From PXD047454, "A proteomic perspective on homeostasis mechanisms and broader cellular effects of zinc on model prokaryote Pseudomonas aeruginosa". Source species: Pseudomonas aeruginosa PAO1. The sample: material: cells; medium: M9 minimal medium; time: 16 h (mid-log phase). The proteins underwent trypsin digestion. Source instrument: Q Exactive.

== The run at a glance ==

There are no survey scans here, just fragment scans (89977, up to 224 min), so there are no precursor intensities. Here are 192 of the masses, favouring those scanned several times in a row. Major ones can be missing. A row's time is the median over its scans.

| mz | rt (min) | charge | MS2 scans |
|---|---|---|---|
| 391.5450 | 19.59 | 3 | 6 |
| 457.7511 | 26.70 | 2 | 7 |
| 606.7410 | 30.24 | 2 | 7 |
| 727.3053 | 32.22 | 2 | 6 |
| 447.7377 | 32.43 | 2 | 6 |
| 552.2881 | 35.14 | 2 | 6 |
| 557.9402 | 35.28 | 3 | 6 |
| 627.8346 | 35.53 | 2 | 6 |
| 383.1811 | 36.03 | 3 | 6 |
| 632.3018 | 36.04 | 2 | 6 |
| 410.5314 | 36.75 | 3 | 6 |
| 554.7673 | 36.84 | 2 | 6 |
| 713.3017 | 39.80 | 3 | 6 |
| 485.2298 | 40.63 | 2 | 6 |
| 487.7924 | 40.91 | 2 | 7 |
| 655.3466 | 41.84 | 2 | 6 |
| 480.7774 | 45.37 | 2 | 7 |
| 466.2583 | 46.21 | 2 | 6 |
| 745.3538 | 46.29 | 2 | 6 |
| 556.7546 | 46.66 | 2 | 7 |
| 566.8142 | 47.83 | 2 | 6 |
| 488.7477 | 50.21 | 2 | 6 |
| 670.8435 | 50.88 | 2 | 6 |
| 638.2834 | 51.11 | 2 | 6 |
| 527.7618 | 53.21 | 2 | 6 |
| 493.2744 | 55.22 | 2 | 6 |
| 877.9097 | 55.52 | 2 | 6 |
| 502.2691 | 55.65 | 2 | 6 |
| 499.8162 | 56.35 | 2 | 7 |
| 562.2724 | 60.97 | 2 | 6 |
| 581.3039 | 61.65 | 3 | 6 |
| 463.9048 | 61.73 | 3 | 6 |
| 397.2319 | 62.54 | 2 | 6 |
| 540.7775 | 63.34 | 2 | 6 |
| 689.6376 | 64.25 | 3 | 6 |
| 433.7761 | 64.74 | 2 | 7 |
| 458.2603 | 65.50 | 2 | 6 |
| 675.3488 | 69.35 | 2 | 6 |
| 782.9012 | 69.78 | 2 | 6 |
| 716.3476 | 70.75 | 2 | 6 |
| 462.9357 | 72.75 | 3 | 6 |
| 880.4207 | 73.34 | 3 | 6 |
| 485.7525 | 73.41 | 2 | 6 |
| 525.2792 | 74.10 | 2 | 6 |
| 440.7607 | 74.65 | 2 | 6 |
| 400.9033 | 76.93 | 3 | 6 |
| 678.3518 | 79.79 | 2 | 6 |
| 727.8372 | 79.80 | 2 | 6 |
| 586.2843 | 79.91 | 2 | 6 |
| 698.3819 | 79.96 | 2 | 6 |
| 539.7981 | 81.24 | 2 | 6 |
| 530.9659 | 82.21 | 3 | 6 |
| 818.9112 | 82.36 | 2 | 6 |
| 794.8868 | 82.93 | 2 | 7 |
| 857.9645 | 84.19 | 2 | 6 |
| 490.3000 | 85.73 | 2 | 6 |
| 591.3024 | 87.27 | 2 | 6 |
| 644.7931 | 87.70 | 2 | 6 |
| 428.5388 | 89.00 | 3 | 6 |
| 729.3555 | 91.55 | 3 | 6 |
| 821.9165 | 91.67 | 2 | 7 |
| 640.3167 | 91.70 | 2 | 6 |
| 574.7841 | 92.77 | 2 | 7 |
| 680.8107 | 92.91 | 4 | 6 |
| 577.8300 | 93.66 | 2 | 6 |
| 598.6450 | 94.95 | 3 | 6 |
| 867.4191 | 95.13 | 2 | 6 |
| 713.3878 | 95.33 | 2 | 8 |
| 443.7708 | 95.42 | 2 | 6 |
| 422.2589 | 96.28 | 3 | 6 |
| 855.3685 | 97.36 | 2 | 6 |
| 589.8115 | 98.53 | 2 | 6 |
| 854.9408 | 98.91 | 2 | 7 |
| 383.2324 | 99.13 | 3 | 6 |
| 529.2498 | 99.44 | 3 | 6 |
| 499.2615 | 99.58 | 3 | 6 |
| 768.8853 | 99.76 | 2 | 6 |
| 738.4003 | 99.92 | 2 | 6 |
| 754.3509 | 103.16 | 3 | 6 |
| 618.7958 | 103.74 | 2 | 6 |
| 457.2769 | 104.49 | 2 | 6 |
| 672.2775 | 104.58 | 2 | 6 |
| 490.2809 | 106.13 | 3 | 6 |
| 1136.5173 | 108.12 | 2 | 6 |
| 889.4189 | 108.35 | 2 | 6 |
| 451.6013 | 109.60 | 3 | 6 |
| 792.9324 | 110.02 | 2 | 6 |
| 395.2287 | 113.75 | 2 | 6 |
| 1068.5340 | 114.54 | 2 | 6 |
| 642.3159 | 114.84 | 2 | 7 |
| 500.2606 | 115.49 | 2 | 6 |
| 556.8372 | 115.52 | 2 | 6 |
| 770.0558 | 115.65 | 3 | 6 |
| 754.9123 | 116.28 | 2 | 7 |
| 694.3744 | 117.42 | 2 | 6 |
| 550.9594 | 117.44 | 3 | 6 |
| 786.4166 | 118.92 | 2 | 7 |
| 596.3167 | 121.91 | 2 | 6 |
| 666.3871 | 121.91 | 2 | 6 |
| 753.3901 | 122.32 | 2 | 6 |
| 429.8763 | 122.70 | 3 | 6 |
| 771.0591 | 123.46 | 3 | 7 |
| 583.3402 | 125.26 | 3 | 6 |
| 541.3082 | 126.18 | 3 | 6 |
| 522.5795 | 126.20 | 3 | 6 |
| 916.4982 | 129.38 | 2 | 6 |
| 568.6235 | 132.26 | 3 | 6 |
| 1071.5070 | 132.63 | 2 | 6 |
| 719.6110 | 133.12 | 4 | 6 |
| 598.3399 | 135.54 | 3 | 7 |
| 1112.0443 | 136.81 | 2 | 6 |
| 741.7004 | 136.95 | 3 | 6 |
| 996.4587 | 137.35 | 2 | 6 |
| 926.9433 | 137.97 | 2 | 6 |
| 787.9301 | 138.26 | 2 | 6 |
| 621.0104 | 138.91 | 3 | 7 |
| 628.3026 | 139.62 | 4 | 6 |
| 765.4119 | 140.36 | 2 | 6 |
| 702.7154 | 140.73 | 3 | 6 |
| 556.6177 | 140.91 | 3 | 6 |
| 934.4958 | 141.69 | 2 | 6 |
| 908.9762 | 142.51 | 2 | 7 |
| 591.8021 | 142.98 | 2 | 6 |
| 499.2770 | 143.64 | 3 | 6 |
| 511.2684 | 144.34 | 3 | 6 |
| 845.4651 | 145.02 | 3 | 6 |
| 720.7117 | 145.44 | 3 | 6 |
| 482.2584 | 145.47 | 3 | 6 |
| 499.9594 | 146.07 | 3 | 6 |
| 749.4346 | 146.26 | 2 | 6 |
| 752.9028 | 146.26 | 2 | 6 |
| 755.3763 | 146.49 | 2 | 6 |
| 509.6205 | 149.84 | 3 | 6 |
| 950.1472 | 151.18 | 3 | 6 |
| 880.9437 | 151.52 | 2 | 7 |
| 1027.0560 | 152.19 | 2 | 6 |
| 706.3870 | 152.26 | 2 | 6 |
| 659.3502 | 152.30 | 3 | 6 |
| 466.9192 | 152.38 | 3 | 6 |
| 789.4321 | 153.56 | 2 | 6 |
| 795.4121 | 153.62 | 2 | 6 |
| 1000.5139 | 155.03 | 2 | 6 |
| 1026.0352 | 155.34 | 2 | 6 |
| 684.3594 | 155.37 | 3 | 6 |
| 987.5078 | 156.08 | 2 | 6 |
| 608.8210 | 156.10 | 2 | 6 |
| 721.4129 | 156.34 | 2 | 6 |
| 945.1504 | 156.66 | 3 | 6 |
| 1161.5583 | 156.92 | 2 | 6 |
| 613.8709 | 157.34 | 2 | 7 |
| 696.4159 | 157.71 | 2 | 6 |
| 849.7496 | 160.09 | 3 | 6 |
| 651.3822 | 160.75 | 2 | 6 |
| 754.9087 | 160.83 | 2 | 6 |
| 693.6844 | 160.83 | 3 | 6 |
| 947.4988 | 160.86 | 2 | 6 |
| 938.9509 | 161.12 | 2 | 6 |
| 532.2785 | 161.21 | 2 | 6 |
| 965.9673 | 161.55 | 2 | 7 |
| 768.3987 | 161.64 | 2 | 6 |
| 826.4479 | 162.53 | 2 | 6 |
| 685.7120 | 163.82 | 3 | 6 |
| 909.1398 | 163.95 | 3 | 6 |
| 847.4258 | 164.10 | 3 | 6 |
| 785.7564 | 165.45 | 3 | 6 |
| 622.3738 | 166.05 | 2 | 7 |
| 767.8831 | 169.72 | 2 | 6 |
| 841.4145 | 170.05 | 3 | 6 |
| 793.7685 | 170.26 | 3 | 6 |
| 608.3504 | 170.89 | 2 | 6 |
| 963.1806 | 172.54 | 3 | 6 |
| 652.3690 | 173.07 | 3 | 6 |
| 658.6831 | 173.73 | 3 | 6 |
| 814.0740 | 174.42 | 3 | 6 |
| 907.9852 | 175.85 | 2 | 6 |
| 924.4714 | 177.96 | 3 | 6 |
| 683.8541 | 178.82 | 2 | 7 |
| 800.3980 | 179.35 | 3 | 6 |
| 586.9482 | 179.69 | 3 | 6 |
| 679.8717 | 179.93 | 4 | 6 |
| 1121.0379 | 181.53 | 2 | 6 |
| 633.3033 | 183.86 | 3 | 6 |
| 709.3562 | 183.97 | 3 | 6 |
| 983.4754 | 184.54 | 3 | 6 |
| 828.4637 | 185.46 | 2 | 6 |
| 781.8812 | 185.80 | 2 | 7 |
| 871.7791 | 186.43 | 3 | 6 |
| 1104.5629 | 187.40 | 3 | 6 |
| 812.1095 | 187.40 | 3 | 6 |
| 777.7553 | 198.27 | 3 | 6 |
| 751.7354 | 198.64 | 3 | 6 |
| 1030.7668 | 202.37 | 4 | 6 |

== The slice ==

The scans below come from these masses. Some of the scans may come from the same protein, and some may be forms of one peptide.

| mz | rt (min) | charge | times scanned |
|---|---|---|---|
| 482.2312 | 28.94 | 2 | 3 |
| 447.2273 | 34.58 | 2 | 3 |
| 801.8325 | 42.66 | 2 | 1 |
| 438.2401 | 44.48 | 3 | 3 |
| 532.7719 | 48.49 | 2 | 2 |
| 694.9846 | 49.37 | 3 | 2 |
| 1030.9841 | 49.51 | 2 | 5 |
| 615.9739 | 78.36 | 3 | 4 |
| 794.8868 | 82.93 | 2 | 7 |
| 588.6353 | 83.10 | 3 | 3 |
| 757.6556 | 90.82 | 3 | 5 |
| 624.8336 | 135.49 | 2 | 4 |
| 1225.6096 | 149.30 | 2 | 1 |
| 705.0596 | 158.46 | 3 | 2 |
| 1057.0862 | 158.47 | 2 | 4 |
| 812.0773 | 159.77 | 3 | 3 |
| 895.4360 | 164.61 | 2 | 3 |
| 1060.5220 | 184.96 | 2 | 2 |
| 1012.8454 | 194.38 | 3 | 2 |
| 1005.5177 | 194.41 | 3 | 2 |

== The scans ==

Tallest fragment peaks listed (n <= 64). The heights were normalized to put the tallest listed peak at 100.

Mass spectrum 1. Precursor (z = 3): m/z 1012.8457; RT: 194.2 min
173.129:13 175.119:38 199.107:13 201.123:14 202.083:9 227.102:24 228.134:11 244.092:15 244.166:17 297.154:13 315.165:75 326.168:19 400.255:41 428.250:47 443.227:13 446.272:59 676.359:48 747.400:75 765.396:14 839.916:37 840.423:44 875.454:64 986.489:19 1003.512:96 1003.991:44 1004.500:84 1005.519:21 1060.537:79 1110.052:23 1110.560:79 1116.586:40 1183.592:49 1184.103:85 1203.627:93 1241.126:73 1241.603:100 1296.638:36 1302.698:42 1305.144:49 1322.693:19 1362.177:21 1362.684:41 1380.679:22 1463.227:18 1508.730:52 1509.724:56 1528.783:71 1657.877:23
Peptide: ISNLQDFVLNVDQPEVSLQQATESALR with a sodium ion in place of a proton (+21.982 Da) (unlocalised) [fairly high, 90%]
Identified fragments:
173.129 13 a2
175.119 38 y1
199.107 13 int(PE-CO)
201.123 14 b2
202.083 9 int(SN)
227.102 24 int(PE)
228.134 11 int(NL)
244.092 15 int(QD)
244.166 17 ?
297.154 13 b3-H2O
315.165 75 b3
326.168 19 int(PEV)
400.255 41 a4
428.250 47 b4
443.227 13 int(SNLQ)
446.272 59 y4
676.359 48 y6
747.400 75 y7
765.396 14 ?
839.916 37 ?
840.423 44 ?
875.454 64 y8
986.489 19 y9-NH3
1003.512 96 y9
1003.991 44 y18²⁺
1004.500 84 y18²⁺ M+1
1005.519 21 ?
1060.537 79 y19²⁺
1110.052 23 y20²⁺
1110.560 79 ?
1116.586 40 y10
1183.592 49 y21²⁺
1184.103 85 y21²⁺ M+1
1203.627 93 y11
1241.126 73 y22²⁺
1241.603 100 ?
1296.638 36 y23-NH3²⁺
1302.698 42 y12
1305.144 49 y23²⁺
1322.693 19 ?
1362.177 21 ?
1362.684 41 b12-H2O
1380.679 22 b12
1463.227 18 ?
1508.730 52 b13
1509.724 56 b13 M+1
1528.783 71 y14
1657.877 23 ?

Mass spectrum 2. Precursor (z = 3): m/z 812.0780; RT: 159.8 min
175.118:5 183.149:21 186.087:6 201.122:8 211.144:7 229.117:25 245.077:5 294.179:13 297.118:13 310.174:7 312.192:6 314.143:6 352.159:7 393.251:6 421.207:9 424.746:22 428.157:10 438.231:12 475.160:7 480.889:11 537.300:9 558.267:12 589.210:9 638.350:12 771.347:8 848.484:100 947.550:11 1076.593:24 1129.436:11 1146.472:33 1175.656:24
Peptide: QGQMLTEDENIVEVPLTVQYK [high, 99%]
Identified fragments:
175.118 5 ?
183.149 21 int(PL-CO)
186.087 6 b2
201.122 8 int(TV)
211.144 7 int(PL)
229.117 25 int(VE)
245.077 5 int(ED)
294.179 13 int(PLT-H2O)
297.118 13 b3-NH3
310.174 7 y2
312.192 6 int(PLT)
314.143 6 b3
352.159 7 ?
393.251 6 ?
421.207 9 y3-NH3
424.746 22 y7²⁺
428.157 10 b4-NH3
438.231 12 y3
475.160 7 int(TEDE)
480.889 11 ?
537.300 9 y4
558.267 12 b5
589.210 9 ?
638.350 12 y5
771.347 8 ?
848.484 100 y7
947.550 11 y8
1076.593 24 y9
1129.436 11 b10-NH3
1146.472 33 b10
1175.656 24 y10

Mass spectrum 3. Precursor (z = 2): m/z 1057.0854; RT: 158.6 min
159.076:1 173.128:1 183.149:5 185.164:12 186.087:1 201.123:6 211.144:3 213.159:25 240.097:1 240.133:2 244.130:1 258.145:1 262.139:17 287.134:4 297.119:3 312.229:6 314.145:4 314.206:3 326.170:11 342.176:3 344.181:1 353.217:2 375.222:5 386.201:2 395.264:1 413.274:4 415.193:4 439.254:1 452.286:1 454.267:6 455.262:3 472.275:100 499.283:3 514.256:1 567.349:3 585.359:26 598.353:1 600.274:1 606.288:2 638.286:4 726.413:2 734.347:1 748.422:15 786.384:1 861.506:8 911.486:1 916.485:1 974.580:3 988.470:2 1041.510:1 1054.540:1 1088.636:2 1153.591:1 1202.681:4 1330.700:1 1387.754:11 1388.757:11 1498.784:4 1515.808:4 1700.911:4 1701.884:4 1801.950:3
Peptide: VLVTGQQGQNNLLYLPLDK [high, 99%]
Identified fragments:
159.076 1 int(TG)
173.128 1 int(VT-CO)
183.149 5 int(LP-CO)
185.164 12 a2
186.087 1 int(GQ)
201.123 6 int(VT)
211.144 3 int(LP)
213.159 25 b2
240.097 1 ?
240.133 2 int(VTG-H2O)
244.130 1 y2-H2O
258.145 1 int(VTG)
262.139 17 y2
287.134 4 int(TGQ)
297.119 3 ?
312.229 6 b3
314.145 4 int(GQQ)
314.206 3 int(LVT)
326.170 11 int(PLD)
342.176 3 int(NNL)
344.181 1 ?
353.217 2 ?
375.222 5 y3
386.201 2 int(VTGQ)
395.264 1 b4-H2O
413.274 4 b4
415.193 4 int(TGQQ)
439.254 1 int(LPLD)
452.286 1 b5-H2O
454.267 6 y4-H2O
455.262 3 int(NNLL)
472.275 100 y4
499.283 3 ?
514.256 1 ?
567.349 3 y5-H2O
585.359 26 y5
598.353 1 b6
600.274 1 ?
606.288 2 ?
638.286 4 ?
726.413 2 b7
734.347 1 ?
748.422 15 y6
786.384 1 ?
861.506 8 y7
911.486 1 b9
916.485 1 ?
974.580 3 y8
988.470 2 ?
1041.510 1 ?
1054.540 1 ?
1088.636 2 y9
1153.591 1 ?
1202.681 4 y10
1330.700 1 ?
1387.754 11 y12
1388.757 11 y12 M+1
1498.784 4 y13-NH3
1515.808 4 y13
1700.911 4 y15
1701.884 4 ?
1801.950 3 y16

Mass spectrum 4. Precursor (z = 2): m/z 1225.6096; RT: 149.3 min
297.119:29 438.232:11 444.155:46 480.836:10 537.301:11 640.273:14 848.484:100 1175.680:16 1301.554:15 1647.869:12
Compared with scan 2, the neutral mass is about 15.99 Da heavier. Shared peaks include scan 2's y3, y4, y7 and y10.
Peptide: QGQM(+15.99)LTEDENIVEVPLTVQYK [low, 60%]
Identified fragments:
297.119 29 b3-NH3
438.232 11 y3
444.155 46 b4-NH3
480.836 10 ?
537.301 11 y4
640.273 14 ?
848.484 100 y7
1175.680 16 y10
1301.554 15 ?
1647.869 12 ?

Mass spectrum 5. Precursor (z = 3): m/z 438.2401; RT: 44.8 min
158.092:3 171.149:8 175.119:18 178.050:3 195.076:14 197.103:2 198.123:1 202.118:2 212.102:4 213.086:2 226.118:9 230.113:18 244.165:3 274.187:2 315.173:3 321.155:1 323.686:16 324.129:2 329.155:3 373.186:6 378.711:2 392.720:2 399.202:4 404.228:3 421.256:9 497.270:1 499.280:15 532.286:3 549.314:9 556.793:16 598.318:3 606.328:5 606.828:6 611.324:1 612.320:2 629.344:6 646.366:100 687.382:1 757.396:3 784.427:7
Peptide: TQVNIQSAQAPR [medium, 65%]
Identified fragments:
158.092 3 y1-NH3
171.149 8 ?
175.119 18 y1
178.050 3 ?
195.076 14 ?
197.103 2 ?
198.123 1 ?
202.118 2 a2
212.102 4 b2-H2O
213.086 2 b2-NH3
226.118 9 ?
230.113 18 b2
244.165 3 ?
274.187 2 ?
315.173 3 y6²⁺
321.155 1 ?
323.686 16 ?
324.129 2 ?
329.155 3 ?
373.186 6 ?
378.711 2 ?
392.720 2 ?
399.202 4 ?
404.228 3 ?
421.256 9 ?
497.270 1 ?
499.280 15 ?
532.286 3 ?
549.314 9 ?
556.793 16 ?
598.318 3 ?
606.328 5 y11²⁺
606.828 6 y11²⁺ M+1
611.324 1 y6-H2O
612.320 2 ?
629.344 6 ?
646.366 100 ?
687.382 1 ?
757.396 3 y7
784.427 7 ?

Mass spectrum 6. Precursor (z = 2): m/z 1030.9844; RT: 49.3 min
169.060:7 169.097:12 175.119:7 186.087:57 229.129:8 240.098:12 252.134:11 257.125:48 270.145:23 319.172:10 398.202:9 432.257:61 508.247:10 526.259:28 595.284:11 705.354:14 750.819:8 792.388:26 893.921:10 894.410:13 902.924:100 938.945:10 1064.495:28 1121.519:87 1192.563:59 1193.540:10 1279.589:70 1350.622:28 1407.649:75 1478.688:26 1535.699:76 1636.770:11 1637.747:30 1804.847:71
Peptide: NAAPATGAGASAGGGSASASDLGSR [high, 99%]
Identified fragments:
169.060 7 b2-NH3
169.097 12 int(AP)
175.119 7 y1
186.087 57 b2
229.129 8 a3
240.098 12 b3-NH3
252.134 11 int(PAT-H2O)
257.125 48 b3
270.145 23 int(PAT)
319.172 10 y3
398.202 9 int(PATGA)
432.257 61 y4
508.247 10 b6-H2O
526.259 28 b6
595.284 11 ?
705.354 14 y7
750.819 8 ?
792.388 26 y8
893.921 10 y22-H2O²⁺
894.410 13 y22-NH3²⁺
902.924 100 y22²⁺
938.945 10 ?
1064.495 28 y12
1121.519 87 y13
1192.563 59 y14
1193.540 10 ?
1279.589 70 y15
1350.622 28 y16
1407.649 75 y17
1478.688 26 y18
1535.699 76 y19
1636.770 11 y20
1637.747 30 ?
1804.847 71 y22

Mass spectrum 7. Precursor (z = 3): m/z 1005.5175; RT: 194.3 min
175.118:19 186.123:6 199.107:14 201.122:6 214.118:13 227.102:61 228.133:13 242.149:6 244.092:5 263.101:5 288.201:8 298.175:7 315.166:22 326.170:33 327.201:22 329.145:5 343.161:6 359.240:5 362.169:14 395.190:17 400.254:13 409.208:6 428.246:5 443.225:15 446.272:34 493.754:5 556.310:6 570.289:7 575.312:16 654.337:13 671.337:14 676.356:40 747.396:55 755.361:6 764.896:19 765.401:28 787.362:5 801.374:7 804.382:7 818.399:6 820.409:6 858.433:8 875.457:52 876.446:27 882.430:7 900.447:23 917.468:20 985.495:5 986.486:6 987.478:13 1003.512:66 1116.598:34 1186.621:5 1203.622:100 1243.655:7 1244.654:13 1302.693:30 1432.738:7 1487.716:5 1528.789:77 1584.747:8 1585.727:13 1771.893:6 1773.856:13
Compared with scan 1, this peptide measures about 21.98 Da lighter. The peaks in common include scan 1's y6, y7, y8, y9, y10, y11, y12 and y14.
Peptide: ISNLQDFVLNVDQPEVSLQQATESALR [high, 99%]
Identified fragments:
175.118 19 y1
186.123 6 int(NV-CO)
199.107 14 int(PE-CO)
201.122 6 b2
214.118 13 int(NV)
227.102 61 int(PE)
228.133 13 int(NL)
242.149 6 int(LQ)
244.092 5 int(QD)
263.101 5 int(DF)
288.201 8 y2
298.175 7 ?
315.166 22 b3
326.170 33 int(PEV)
327.201 22 int(VLN)
329.145 5 int(NVD)
343.161 6 int(VDQ)
359.240 5 y3
362.169 14 int(DFV)
395.190 17 ?
400.254 13 a4
409.208 6 ?
428.246 5 b4
443.225 15 int(SNLQ)
446.272 34 y4
493.754 5 y9-NH3²⁺
556.310 6 b5
570.289 7 ?
575.312 16 y5
654.337 13 ?
671.337 14 b6
676.356 40 y6
747.396 55 y7
755.361 6 ?
764.896 19 y14²⁺
765.401 28 y14²⁺ M+1
787.362 5 ?
801.374 7 b7-NH3
804.382 7 ?
818.399 6 b7
820.409 6 y15-NH3²⁺
858.433 8 y8-NH3
875.457 52 y8
876.446 27 ?
882.430 7 ?
900.447 23 b8-NH3
917.468 20 b8
985.495 5 y9-H2O
986.486 6 y9-NH3
987.478 13 ?
1003.512 66 y9
1116.598 34 y10
1186.621 5 y11-NH3
1203.622 100 y11
1243.655 7 b11
1244.654 13 ?
1302.693 30 y12
1432.738 7 ?
1487.716 5 ?
1528.789 77 y14
1584.747 8 ?
1585.727 13 ?
1771.893 6 y16
1773.856 13 ?

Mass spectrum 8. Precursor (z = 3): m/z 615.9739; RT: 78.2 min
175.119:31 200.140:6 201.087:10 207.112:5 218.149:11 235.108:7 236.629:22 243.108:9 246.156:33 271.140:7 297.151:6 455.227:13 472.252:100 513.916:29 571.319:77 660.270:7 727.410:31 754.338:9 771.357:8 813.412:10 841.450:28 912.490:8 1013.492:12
Peptide: EKNQAEAYANGVVPEAR [high, 99%]
Identified fragments:
175.119 31 y1
200.140 6 ?
201.087 10 int(AE)
207.112 5 int(AY-CO)
218.149 11 ?
235.108 7 int(AY)
236.629 22 y4²⁺
243.108 9 int(NQ)
246.156 33 y2
271.140 7 int(NGV)
297.151 6 ?
455.227 13 y4-NH3
472.252 100 y4
513.916 29 ?
571.319 77 y5
660.270 7 ?
727.410 31 y7
754.338 9 b7-NH3
771.357 8 b7
813.412 10 ?
841.450 28 y8
912.490 8 y9
1013.492 12 ?

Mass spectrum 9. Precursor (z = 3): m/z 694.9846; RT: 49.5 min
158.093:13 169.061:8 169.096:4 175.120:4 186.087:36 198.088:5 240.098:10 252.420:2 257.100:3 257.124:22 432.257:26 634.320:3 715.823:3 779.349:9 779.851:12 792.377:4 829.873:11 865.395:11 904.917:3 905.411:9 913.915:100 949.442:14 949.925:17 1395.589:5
Peptide: none found

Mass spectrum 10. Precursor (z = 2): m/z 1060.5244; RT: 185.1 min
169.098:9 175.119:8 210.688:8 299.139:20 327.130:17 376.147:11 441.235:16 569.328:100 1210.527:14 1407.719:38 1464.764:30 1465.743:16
Peptide: YYETVGPGLNFYFPPIDK [low, 60%]
Identified fragments:
169.098 9 ?
175.119 8 ?
210.688 8 ?
299.139 20 a2
327.130 17 b2
376.147 11 ?
441.235 16 ?
569.328 100 y5
1210.527 14 ?
1407.719 38 y12
1464.764 30 y13
1465.743 16 ?

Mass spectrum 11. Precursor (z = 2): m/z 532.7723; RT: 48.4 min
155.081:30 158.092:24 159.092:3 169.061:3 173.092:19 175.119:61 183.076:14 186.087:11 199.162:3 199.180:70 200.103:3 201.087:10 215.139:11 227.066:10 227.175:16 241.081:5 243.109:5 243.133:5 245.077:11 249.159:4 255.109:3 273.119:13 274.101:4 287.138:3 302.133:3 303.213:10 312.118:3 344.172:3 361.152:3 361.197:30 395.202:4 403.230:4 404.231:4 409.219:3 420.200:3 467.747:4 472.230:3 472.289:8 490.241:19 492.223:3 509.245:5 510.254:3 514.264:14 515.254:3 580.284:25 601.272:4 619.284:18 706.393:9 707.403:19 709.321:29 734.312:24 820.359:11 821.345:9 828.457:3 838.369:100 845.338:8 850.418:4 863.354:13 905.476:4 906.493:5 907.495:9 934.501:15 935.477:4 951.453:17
Peptide: IIEEANGYR [high, 99%]
Identified fragments:
155.081 30 ?
158.092 24 y1-NH3
159.092 3 ?
169.061 3 ?
173.092 19 int(EA-CO)
175.119 61 y1
183.076 14 int(EA-H2O)
186.087 11 int(AN)
199.162 3 ?
199.180 70 a2
200.103 3 ?
201.087 10 int(EA)
215.139 11 int(IE-CO)
227.066 10 ?
227.175 16 b2
241.081 5 ?
243.109 5 int(ANG)
243.133 5 int(IE)
245.077 11 ?
249.159 4 ?
255.109 3 ?
273.119 13 ?
274.101 4 ?
287.138 3 ?
302.133 3 ?
303.213 10 ?
312.118 3 ?
344.172 3 ?
361.152 3 ?
361.197 30 ?
395.202 4 y3
403.230 4 ?
404.231 4 ?
409.219 3 ?
420.200 3 ?
467.747 4 ?
472.230 3 ?
472.289 8 ?
490.241 19 ?
492.223 3 y4-NH3
509.245 5 y4
510.254 3 ?
514.264 14 ?
515.254 3 ?
580.284 25 y5
601.272 4 ?
619.284 18 ?
706.393 9 ?
707.403 19 ?
709.321 29 y6
734.312 24 ?
820.359 11 y7-H2O
821.345 9 y7-NH3
828.457 3 ?
838.369 100 y7
845.338 8 ?
850.418 4 ?
863.354 13 ?
905.476 4 ?
906.493 5 ?
907.495 9 ?
934.501 15 ?
935.477 4 ?
951.453 17 y8

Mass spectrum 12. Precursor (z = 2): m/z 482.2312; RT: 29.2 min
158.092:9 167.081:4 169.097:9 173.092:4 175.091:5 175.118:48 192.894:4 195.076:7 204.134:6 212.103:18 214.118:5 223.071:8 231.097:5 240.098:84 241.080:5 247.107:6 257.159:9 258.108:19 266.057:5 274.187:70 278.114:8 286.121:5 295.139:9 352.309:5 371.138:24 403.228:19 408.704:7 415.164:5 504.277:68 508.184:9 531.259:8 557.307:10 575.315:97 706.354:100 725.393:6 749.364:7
Peptide: EQMATEVR [high, 99%]
Identified fragments:
158.092 9 y1-NH3
167.081 4 ?
169.097 9 ?
173.092 4 int(AT)
175.091 5 ?
175.118 48 y1
192.894 4 ?
195.076 7 ?
204.134 6 ?
212.103 18 ?
214.118 5 ?
223.071 8 ?
231.097 5 int(TE)
240.098 84 b2-H2O
241.080 5 b2-NH3
247.107 6 ?
257.159 9 y2-NH3
258.108 19 b2
266.057 5 ?
274.187 70 y2
278.114 8 ?
286.121 5 ?
295.139 9 ?
352.309 5 ?
371.138 24 b3-H2O
403.228 19 y3
408.704 7 y7-H2O²⁺
415.164 5 ?
504.277 68 y4
508.184 9 ?
531.259 8 ?
557.307 10 y5-H2O
575.315 97 y5
706.354 100 y6
725.393 6 ?
749.364 7 ?

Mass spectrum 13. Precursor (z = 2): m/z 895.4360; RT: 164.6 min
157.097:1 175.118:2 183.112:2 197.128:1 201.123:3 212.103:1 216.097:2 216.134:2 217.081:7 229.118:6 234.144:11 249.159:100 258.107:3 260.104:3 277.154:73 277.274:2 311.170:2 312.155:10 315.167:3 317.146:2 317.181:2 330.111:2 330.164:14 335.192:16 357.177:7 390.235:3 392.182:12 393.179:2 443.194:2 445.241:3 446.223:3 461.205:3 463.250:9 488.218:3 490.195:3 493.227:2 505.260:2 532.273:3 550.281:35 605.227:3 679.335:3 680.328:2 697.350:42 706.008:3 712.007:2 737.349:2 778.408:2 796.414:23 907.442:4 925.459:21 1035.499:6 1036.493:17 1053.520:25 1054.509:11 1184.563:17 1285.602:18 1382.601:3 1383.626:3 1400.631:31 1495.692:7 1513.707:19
Peptide: LYLDTMQEVFSQTSK [high, 99%]
Identified fragments:
157.097 1 ?
175.118 2 ?
183.112 2 ?
197.128 1 ?
201.123 3 int(LD-CO)
212.103 1 ?
216.097 2 int(SQ)
216.134 2 y2-H2O
217.081 7 int(DT)
229.118 6 int(LD)
234.144 11 y2
249.159 100 a2
258.107 3 int(QE)
260.104 3 int(MQ)
277.154 73 b2
277.274 2 ?
311.170 2 ?
312.155 10 int(LDT-H2O)
315.167 3 ?
317.146 2 int(SQT)
317.181 2 y3-H2O
330.111 2 ?
330.164 14 int(LDT)
335.192 16 y3
357.177 7 int(QEV)
390.235 3 b3
392.182 12 int(YLD)
393.179 2 ?
443.194 2 ?
445.241 3 y4-H2O
446.223 3 y4-NH3
461.205 3 int(LDTM)
463.250 9 y4
488.218 3 int(MQEV)
490.195 3 int(TMQE)
493.227 2 int(YLDT)
505.260 2 b4
532.273 3 y5-H2O
550.281 35 y5
605.227 3 ?
679.335 3 y6-H2O
680.328 2 y6-NH3
697.350 42 y6
706.008 3 ?
712.007 2 ?
737.349 2 b6
778.408 2 y7-H2O
796.414 23 y7
907.442 4 y8-H2O
925.459 21 y8
1035.499 6 y9-H2O
1036.493 17 y9-NH3
1053.520 25 y9
1054.509 11 ?
1184.563 17 y10
1285.602 18 y11
1382.601 3 ?
1383.626 3 ?
1400.631 31 y12
1495.692 7 y13-H2O
1513.707 19 y13

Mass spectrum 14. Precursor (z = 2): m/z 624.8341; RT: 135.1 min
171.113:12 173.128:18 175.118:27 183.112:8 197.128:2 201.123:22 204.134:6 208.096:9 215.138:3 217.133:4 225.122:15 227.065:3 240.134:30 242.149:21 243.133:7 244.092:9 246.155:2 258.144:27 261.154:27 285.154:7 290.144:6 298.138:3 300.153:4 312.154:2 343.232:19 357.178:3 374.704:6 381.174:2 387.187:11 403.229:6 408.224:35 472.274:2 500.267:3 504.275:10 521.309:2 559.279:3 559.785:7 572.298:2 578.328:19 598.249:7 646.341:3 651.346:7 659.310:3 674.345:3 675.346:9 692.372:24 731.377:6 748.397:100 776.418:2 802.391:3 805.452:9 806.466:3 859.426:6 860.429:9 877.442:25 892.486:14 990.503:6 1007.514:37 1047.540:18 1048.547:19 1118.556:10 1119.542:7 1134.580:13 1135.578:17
Peptide: LQDSLNGLFGGK [high, 99%]
Identified fragments:
171.113 12 ?
173.128 18 ?
175.118 27 ?
183.112 8 ?
197.128 2 ?
201.123 22 ?
204.134 6 y2
208.096 9 ?
215.138 3 ?
217.133 4 ?
225.122 15 b2-NH3
227.065 3 ?
240.134 30 ?
242.149 21 b2
243.133 7 ?
244.092 9 ?
246.155 2 ?
258.144 27 ?
261.154 27 y3
285.154 7 int(LNG)
290.144 6 ?
298.138 3 ?
300.153 4 ?
312.154 2 ?
343.232 19 ?
357.178 3 b3
374.704 6 ?
381.174 2 ?
387.187 11 ?
403.229 6 y8²⁺
408.224 35 y4
472.274 2 ?
500.267 3 ?
504.275 10 y5-NH3
521.309 2 y5
559.279 3 y11-H2O²⁺
559.785 7 y11-NH3²⁺
572.298 2 ?
578.328 19 y6
598.249 7 ?
646.341 3 ?
651.346 7 ?
659.310 3 ?
674.345 3 ?
675.346 9 y7-NH3
692.372 24 y7
731.377 6 ?
748.397 100 ?
776.418 2 ?
802.391 3 ?
805.452 9 y8
806.466 3 ?
859.426 6 ?
860.429 9 ?
877.442 25 ?
892.486 14 y9
990.503 6 y10-NH3
1007.514 37 y10
1047.540 18 ?
1048.547 19 ?
1118.556 10 y11-NH3
1119.542 7 ?
1134.580 13 ?
1135.578 17 y11
Apparently also in the isolation window: LSGLEPFTIDR [z=2] - 175.118 y1 | 201.123 b2 | 258.144 b3 | 290.144 y2 | 500.267 b5 | 651.346 y5 | 748.397 y6 | 877.442 y7 | 1047.540 y9 | 1134.580 y10

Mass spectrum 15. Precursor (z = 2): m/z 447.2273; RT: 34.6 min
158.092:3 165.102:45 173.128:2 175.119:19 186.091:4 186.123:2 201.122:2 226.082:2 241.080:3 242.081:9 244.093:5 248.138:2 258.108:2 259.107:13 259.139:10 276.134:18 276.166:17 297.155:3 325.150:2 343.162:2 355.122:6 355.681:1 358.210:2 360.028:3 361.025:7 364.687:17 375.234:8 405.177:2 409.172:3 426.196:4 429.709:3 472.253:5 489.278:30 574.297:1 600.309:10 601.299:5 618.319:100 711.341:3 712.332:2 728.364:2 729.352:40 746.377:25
Peptide: FQENVTR [high, 99%]
Identified fragments:
158.092 3 y1-NH3
165.102 45 ?
173.128 2 int(VT-CO)
175.119 19 y1
186.091 4 ?
186.123 2 ?
201.122 2 int(VT)
226.082 2 int(EN-H2O)
241.080 3 ?
242.081 9 ?
244.093 5 int(EN)
248.138 2 a2
258.108 2 int(QE)
259.107 13 b2-NH3
259.139 10 y2-NH3
276.134 18 b2
276.166 17 y2
297.155 3 ?
325.150 2 int(ENV-H2O)
343.162 2 int(ENV)
355.122 6 ?
355.681 1 ?
358.210 2 y3-NH3
360.028 3 ?
361.025 7 ?
364.687 17 y6-H2O²⁺
375.234 8 y3
405.177 2 b3
409.172 3 ?
426.196 4 ?
429.709 3 ?
472.253 5 y4-NH3
489.278 30 y4
574.297 1 ?
600.309 10 y5-H2O
601.299 5 ?
618.319 100 y5
711.341 3 ?
712.332 2 ?
728.364 2 y6-H2O
729.352 40 y6-NH3
746.377 25 y6

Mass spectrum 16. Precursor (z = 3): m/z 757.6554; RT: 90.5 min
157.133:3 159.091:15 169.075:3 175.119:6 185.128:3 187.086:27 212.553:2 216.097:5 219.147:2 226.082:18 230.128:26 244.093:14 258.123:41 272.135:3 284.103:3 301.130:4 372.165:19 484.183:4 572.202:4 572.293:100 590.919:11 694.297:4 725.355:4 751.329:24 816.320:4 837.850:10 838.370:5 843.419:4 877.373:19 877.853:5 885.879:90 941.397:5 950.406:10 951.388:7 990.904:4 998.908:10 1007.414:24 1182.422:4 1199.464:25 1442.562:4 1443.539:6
Peptide: AWNEPGDNSNNNDRDPWGGR [fairly high, 90%]
Identified fragments:
157.133 3 ?
159.091 15 imm(W)
169.075 3 ?
175.119 6 y1
185.128 3 ?
187.086 27 ?
212.553 2 ?
216.097 5 int(NE-CO)
219.147 2 ?
226.082 18 int(NE-H2O)
230.128 26 a2
244.093 14 int(NE)
258.123 41 b2
272.135 3 y3-NH3
284.103 3 ?
301.130 4 int(WN)
372.165 19 b3
484.183 4 b4-NH3
572.202 4 ?
572.293 100 y5
590.919 11 ?
694.297 4 ?
725.355 4 ?
751.329 24 y13²⁺
816.320 4 ?
837.850 10 ?
838.370 5 ?
843.419 4 y7
877.373 19 y16-NH3²⁺
877.853 5 ?
885.879 90 y16²⁺
941.397 5 y17-H2O²⁺
950.406 10 y17²⁺
951.388 7 ?
990.904 4 ?
998.908 10 y18-NH3²⁺
1007.414 24 y18²⁺
1182.422 4 ?
1199.464 25 b11
1442.562 4 ?
1443.539 6 ?

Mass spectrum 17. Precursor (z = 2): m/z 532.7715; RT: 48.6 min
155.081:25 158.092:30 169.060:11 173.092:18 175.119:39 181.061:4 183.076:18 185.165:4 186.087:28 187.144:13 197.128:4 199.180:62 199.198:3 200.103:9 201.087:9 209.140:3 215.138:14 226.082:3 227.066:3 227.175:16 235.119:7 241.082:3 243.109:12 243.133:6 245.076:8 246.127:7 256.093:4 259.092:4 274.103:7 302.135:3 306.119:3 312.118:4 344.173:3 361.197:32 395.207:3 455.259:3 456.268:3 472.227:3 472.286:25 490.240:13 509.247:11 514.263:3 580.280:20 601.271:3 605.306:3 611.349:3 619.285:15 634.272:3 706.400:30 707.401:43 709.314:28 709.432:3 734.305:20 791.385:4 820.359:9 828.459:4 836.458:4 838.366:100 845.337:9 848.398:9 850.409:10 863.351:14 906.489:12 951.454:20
Same precursor as scan 11 and at about the same time. Recurring here: scan 11's b2, y1, y3, y4, y5, y7 and y8.
Peptide: IIEEANGYR [high, 99%]
Identified fragments:
155.081 25 ?
158.092 30 y1-NH3
169.060 11 ?
173.092 18 ?
175.119 39 y1
181.061 4 ?
183.076 18 ?
185.165 4 ?
186.087 28 ?
187.144 13 ?
197.128 4 ?
199.180 62 a2
199.198 3 ?
200.103 9 ?
201.087 9 ?
209.140 3 ?
215.138 14 ?
226.082 3 ?
227.066 3 ?
227.175 16 b2
235.119 7 ?
241.082 3 ?
243.109 12 int(ANG)
243.133 6 ?
245.076 8 ?
246.127 7 ?
256.093 4 ?
259.092 4 ?
274.103 7 ?
302.135 3 ?
306.119 3 ?
312.118 4 ?
344.173 3 ?
361.197 32 ?
395.207 3 y3
455.259 3 ?
456.268 3 ?
472.227 3 ?
472.286 25 ?
490.240 13 ?
509.247 11 y4
514.263 3 ?
580.280 20 y5
601.271 3 ?
605.306 3 ?
611.349 3 ?
619.285 15 ?
634.272 3 ?
706.400 30 ?
707.401 43 ?
709.314 28 ?
709.432 3 ?
734.305 20 ?
791.385 4 ?
820.359 9 y7-H2O
828.459 4 ?
836.458 4 ?
838.366 100 y7
845.337 9 ?
848.398 9 ?
850.409 10 ?
863.351 14 ?
906.489 12 ?
951.454 20 y8

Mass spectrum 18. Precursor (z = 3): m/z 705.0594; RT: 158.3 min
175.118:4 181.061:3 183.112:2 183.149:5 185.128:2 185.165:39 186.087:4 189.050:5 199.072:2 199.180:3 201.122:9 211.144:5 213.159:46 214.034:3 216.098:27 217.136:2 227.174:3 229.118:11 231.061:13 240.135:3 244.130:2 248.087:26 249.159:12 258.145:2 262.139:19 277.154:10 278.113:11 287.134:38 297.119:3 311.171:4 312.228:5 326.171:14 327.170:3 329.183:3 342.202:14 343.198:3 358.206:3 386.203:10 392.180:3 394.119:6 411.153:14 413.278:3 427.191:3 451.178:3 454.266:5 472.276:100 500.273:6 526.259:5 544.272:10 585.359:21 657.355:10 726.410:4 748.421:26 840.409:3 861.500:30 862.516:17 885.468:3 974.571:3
The same neutral mass as scan 3, in a different charge state and at about the same time. Recurring here: that scan's b3, b4, b7, y2, y4, y5, y6 and y7.
Peptide: VLVTGQQGQNNLLYLPLDK [high, 99%]
Identified fragments:
175.118 4 ?
181.061 3 ?
183.112 2 int(VT-H2O)
183.149 5 int(LP-CO)
185.128 2 ?
185.165 39 a2
186.087 4 int(GQ)
189.050 5 ?
199.072 2 ?
199.180 3 int(LL-CO)
201.122 9 int(VT)
211.144 5 int(LP)
213.159 46 b2
214.034 3 ?
216.098 27 ?
217.136 2 ?
227.174 3 int(LL)
229.118 11 int(LD)
231.061 13 ?
240.135 3 int(VTG-H2O)
244.130 2 y2-H2O
248.087 26 ?
249.159 12 int(LY-CO)
258.145 2 int(VTG)
262.139 19 y2
277.154 10 int(LY)
278.113 11 ?
287.134 38 ?
297.119 3 ?
311.171 4 ?
312.228 5 b3
326.171 14 int(PLD)
327.170 3 ?
329.183 3 ?
342.202 14 ?
343.198 3 ?
358.206 3 ?
386.203 10 ?
392.180 3 ?
394.119 6 ?
411.153 14 ?
413.278 3 b4
427.191 3 ?
451.178 3 ?
454.266 5 y4-H2O
472.276 100 y4
500.273 6 ?
526.259 5 ?
544.272 10 ?
585.359 21 y5
657.355 10 y11-NH3²⁺
726.410 4 b7
748.421 26 y6
840.409 3 ?
861.500 30 y7
862.516 17 ?
885.468 3 ?
974.571 3 ?
Apparently also in the isolation window: SQAVSAIIDLYND [z=2] - 216.098 b2 | 248.087 y2 | 287.134 b3 | 386.203 b4 | 411.153 y3 | 544.272 b6 | 885.468 b9

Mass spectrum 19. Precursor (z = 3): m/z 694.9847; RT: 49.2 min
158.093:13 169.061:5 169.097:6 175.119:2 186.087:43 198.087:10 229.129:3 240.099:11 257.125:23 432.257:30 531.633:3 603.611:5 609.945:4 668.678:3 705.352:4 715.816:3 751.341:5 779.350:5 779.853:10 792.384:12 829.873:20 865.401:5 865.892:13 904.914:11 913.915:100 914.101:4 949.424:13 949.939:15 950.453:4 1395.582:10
Peptide: unidentified

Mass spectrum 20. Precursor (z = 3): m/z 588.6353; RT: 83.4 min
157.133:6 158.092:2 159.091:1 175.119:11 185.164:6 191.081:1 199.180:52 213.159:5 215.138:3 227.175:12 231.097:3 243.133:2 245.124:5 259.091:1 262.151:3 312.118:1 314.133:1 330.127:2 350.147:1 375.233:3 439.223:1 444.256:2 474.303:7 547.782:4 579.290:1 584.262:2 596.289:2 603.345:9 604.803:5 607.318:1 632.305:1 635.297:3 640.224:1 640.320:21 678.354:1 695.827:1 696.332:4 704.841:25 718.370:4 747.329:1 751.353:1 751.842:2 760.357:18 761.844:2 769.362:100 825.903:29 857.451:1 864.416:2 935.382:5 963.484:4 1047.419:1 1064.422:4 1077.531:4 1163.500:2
Peptide: IIEEANGYRDEVISR [high, 99%]
Identified fragments:
157.133 6 ?
158.092 2 y1-NH3
159.091 1 ?
175.119 11 y1
185.164 6 int(VI-CO)
191.081 1 ?
199.180 52 a2
213.159 5 int(VI)
215.138 3 int(IE-CO)
227.175 12 b2
231.097 3 int(EE-CO)
243.133 2 int(IE)
245.124 5 y2-NH3
259.091 1 int(EE)
262.151 3 y2
312.118 1 int(EEA-H2O)
314.133 1 ?
330.127 2 int(EEA)
350.147 1 ?
375.233 3 y3
439.223 1 ?
444.256 2 ?
474.303 7 y4
547.782 4 y9²⁺
579.290 1 ?
584.262 2 ?
596.289 2 y10-NH3²⁺
603.345 9 y5
604.803 5 y10²⁺
607.318 1 ?
632.305 1 ?
635.297 3 ?
640.224 1 ?
640.320 21 y11²⁺
678.354 1 ?
695.827 1 ?
696.332 4 y12-NH3²⁺
704.841 25 y12²⁺
718.370 4 y6
747.329 1 ?
751.353 1 ?
751.842 2 ?
760.357 18 y13-H2O²⁺
761.844 2 ?
769.362 100 y13²⁺
825.903 29 y14²⁺
857.451 1 y7-NH3
864.416 2 ?
935.382 5 ?
963.484 4 ?
1047.419 1 ?
1064.422 4 ?
1077.531 4 y9-NH3
1163.500 2 ?

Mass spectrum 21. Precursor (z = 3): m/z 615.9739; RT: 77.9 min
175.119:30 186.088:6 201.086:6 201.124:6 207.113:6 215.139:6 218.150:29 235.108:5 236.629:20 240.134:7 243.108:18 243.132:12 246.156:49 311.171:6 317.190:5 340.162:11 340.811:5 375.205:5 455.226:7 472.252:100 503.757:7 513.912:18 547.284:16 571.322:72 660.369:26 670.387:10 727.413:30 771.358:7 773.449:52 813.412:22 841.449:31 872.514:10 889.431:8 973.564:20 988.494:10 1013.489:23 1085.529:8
The same precursor as scan 8 and at about the same time. The peaks in common include scan 8's b7, y1, y2, y4, y4²⁺, y5, y7 and y8.
Peptide: EKNQAEAYANGVVPEAR [high, 99%]
Identified fragments:
175.119 30 y1
186.088 6 int(AN)
201.086 6 int(AE)
201.124 6 ?
207.113 6 int(AY-CO)
215.139 6 ?
218.150 29 ?
235.108 5 int(AY)
236.629 20 y4²⁺
240.134 7 b2-H2O
243.108 18 int(NQ)
243.132 12 ?
246.156 49 y2
311.171 6 ?
317.190 5 ?
340.162 11 ?
340.811 5 ?
375.205 5 y3
455.226 7 y4-NH3
472.252 100 y4
503.757 7 ?
513.912 18 ?
547.284 16 ?
571.322 72 y5
660.369 26 ?
670.387 10 y6
727.413 30 y7
771.358 7 b7
773.449 52 ?
813.412 22 ?
841.449 31 y8
872.514 10 ?
889.431 8 ?
973.564 20 ?
988.494 10 ?
1013.489 23 ?
1085.529 8 ?
Apparently also in the isolation window: AGQTVLITEAAR [z=2] - 317.190 y3 | 547.284 y5 | 660.369 y6 | 773.449 y7 | 872.514 y8 | 973.564 y9

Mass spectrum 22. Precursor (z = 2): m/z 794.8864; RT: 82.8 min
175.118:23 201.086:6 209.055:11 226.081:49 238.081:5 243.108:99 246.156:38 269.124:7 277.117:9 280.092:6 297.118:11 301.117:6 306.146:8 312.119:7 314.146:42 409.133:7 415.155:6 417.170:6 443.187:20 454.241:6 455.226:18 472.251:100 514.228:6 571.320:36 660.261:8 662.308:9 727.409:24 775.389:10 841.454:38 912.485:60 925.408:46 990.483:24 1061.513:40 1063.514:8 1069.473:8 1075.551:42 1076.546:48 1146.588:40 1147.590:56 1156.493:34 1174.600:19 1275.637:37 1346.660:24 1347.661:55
Relative to scan 8, the neutral mass is about 257.14 Da lighter. The peaks in common include scan 8's y1, y2, y4, y5, y7, y8 and y9. Moved by the same mass: that scan's b7 to 514.228 (b5 here).
Peptide: NQAEAYANGVVPEAR [high, 99%]
Identified fragments:
175.118 23 y1
201.086 6 int(AE)
209.055 11 ?
226.081 49 b2-NH3
238.081 5 ?
243.108 99 b2
246.156 38 y2
269.124 7 ?
277.117 9 ?
280.092 6 ?
297.118 11 b3-NH3
301.117 6 ?
306.146 8 int(AYA)
312.119 7 ?
314.146 42 b3
409.133 7 ?
415.155 6 ?
417.170 6 ?
443.187 20 b4
454.241 6 y4-H2O
455.226 18 y4-NH3
472.251 100 y4
514.228 6 b5
571.320 36 y5
660.261 8 b6-NH3
662.308 9 ?
727.409 24 y7
775.389 10 ?
841.454 38 y8
912.485 60 y9
925.408 46 ?
990.483 24 ?
1061.513 40 ?
1063.514 8 ?
1069.473 8 ?
1075.551 42 y10
1076.546 48 y10 M+1
1146.588 40 y11
1147.590 56 y11 M+1
1156.493 34 ?
1174.600 19 ?
1275.637 37 y12
1346.660 24 y13
1347.661 55 ?
Apparently also in the isolation window: GGDGQLASQITEEGAR [z=2] - 415.155 b5 | 662.308 y6 | 775.389 y7 | 990.483 y9 | 1174.600 y11

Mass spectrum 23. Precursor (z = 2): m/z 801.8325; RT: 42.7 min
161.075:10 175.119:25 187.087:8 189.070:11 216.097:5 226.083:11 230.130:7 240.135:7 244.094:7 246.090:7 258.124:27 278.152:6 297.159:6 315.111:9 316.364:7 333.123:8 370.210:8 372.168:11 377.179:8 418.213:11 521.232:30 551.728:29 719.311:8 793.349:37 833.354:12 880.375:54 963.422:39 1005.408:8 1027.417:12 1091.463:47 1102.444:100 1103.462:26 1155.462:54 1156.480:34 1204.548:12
Against scan 16, this peptide measures about 668.29 Da lighter. Shared peaks include scan 16's b2, b3 and y1. Moved by the same mass, divided by the ion's charge: that scan's y16²⁺ to 551.728 (y10²⁺ here).
Peptide: AWNEPGDNSNNNDR [high, 99%]
Identified fragments:
161.075 10 ?
175.119 25 y1
187.087 8 ?
189.070 11 ?
216.097 5 ?
226.083 11 ?
230.130 7 a2
240.135 7 ?
244.094 7 ?
246.090 7 ?
258.124 27 b2
278.152 6 ?
297.159 6 ?
315.111 9 ?
316.364 7 ?
333.123 8 ?
370.210 8 ?
372.168 11 b3
377.179 8 ?
418.213 11 ?
521.232 30 ?
551.728 29 y10²⁺
719.311 8 y6
793.349 37 ?
833.354 12 y7
880.375 54 ?
963.422 39 ?
1005.408 8 y9
1027.417 12 ?
1091.463 47 ?
1102.444 100 y10
1103.462 26 ?
1155.462 54 ?
1156.480 34 ?
1204.548 12 ?
Apparently also in the isolation window: GMGSLGAM(+15.99)SGSQGSSDR [z=2] - 189.070 b2 | 246.090 b3 | 333.123 b4 | 377.179 y3 | 521.232 y5 | 793.349 y8 | 880.375 y9 | 1027.417 y10

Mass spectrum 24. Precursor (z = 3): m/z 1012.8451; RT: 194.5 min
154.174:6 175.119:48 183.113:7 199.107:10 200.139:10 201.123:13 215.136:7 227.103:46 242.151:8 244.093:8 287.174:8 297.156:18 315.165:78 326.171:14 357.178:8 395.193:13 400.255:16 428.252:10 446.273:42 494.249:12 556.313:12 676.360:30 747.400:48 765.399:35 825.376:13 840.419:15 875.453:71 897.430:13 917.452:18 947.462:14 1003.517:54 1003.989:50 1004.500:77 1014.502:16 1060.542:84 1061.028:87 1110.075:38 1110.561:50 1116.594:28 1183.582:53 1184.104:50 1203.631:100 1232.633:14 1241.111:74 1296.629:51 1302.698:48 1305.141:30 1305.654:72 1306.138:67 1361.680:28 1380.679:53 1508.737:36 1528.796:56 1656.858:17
The same precursor as scan 1 and at about the same time. The peaks in common include that scan's y12, y14, y18²⁺, y19²⁺, y20²⁺, y21²⁺, y22²⁺ and y23²⁺.
Peptide: ISNLQDFVLNVDQPEVSLQQATESALR and a sodium ion in place of a proton (+21.982 Da), position not fixed by the fragments [fairly high, 90%]
Identified fragments:
154.174 6 ?
175.119 48 y1
183.113 7 b2-H2O
199.107 10 int(PE-CO)
200.139 10 ?
201.123 13 b2
215.136 7 ?
227.103 46 int(PE)
242.151 8 int(LQ)
244.093 8 int(QD)
287.174 8 a3
297.156 18 b3-H2O
315.165 78 b3
326.171 14 int(PEV)
357.178 8 int(LQD)
395.193 13 ?
400.255 16 a4
428.252 10 b4
446.273 42 y4
494.249 12 ?
556.313 12 b5
676.360 30 y6
747.400 48 y7
765.399 35 ?
825.376 13 ?
840.419 15 ?
875.453 71 y8
897.430 13 y16²⁺
917.452 18 ?
947.462 14 ?
1003.517 54 y9
1003.989 50 y18²⁺
1004.500 77 ?
1014.502 16 ?
1060.542 84 y19²⁺
1061.028 87 ?
1110.075 38 y20²⁺
1110.561 50 ?
1116.594 28 y10
1183.582 53 y21²⁺
1184.104 50 ?
1203.631 100 y11
1232.633 14 ?
1241.111 74 y22²⁺
1296.629 51 y23-NH3²⁺
1302.698 48 y12
1305.141 30 y23²⁺
1305.654 72 y23²⁺ M+1
1306.138 67 ?
1361.680 28 y24²⁺
1380.679 53 b12
1508.737 36 b13
1528.796 56 y14
1656.858 17 y15

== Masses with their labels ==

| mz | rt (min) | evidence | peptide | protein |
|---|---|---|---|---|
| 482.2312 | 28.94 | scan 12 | EQMATEVR | hflK |
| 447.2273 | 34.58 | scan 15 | FQENVTR | hflK |
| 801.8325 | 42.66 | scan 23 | AWNEPGDNSNNNDR | hflK |
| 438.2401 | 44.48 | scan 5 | TQVNIQSAQAPR (uncertain) | hflK, if the peptide is right |
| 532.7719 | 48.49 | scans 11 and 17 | IIEEANGYR | hflK |
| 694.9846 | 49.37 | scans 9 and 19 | no label | - |
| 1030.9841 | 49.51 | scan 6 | NAAPATGAGASAGGGSASASDLGSR | hflK |
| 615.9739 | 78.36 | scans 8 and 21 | EKNQAEAYANGVVPEAR | hflK |
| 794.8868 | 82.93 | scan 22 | NQAEAYANGVVPEAR | hflK |
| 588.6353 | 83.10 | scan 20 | IIEEANGYRDEVISR | hflK |
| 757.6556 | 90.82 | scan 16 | AWNEPGDNSNNNDRDPWGGR | hflK |
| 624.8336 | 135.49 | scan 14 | LQDSLNGLFGGK | hflK |
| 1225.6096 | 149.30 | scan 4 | QGQM(+15.99)LTEDENIVEVPLTVQYK (uncertain) | hflK, if the peptide is right |
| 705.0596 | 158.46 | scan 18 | VLVTGQQGQNNLLYLPLDK | hflK |
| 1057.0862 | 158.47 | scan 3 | VLVTGQQGQNNLLYLPLDK | hflK |
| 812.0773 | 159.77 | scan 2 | QGQMLTEDENIVEVPLTVQYK | hflK |
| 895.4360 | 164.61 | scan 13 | LYLDTMQEVFSQTSK | hflK |
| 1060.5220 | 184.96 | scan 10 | YYETVGPGLNFYFPPIDK (uncertain) | hflK, if the peptide is right |
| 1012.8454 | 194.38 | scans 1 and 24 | ISNLQDFVLNVDQPEVSLQQATESALR + a sodium ion in place of a proton (+21.982 Da) (site open) | hflK |
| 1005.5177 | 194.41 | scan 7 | ISNLQDFVLNVDQPEVSLQQATESALR | hflK |

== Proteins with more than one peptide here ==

- Scans 1, 2, 3, 6, 7, 8, 11, 12, 13, 14, 15, 16, 17, 18, 20, 21, 22, 23 and 24: 14 peptides of Protein HflK (hflK, Q9HUM2). These scans cover residues 2-21, 44-55, 128-134, 141-188, 205-212, 259-275, 281-295, 321-354 and 360-384 of its 400 residues. Scans 4, 5 and 10 may belong here too.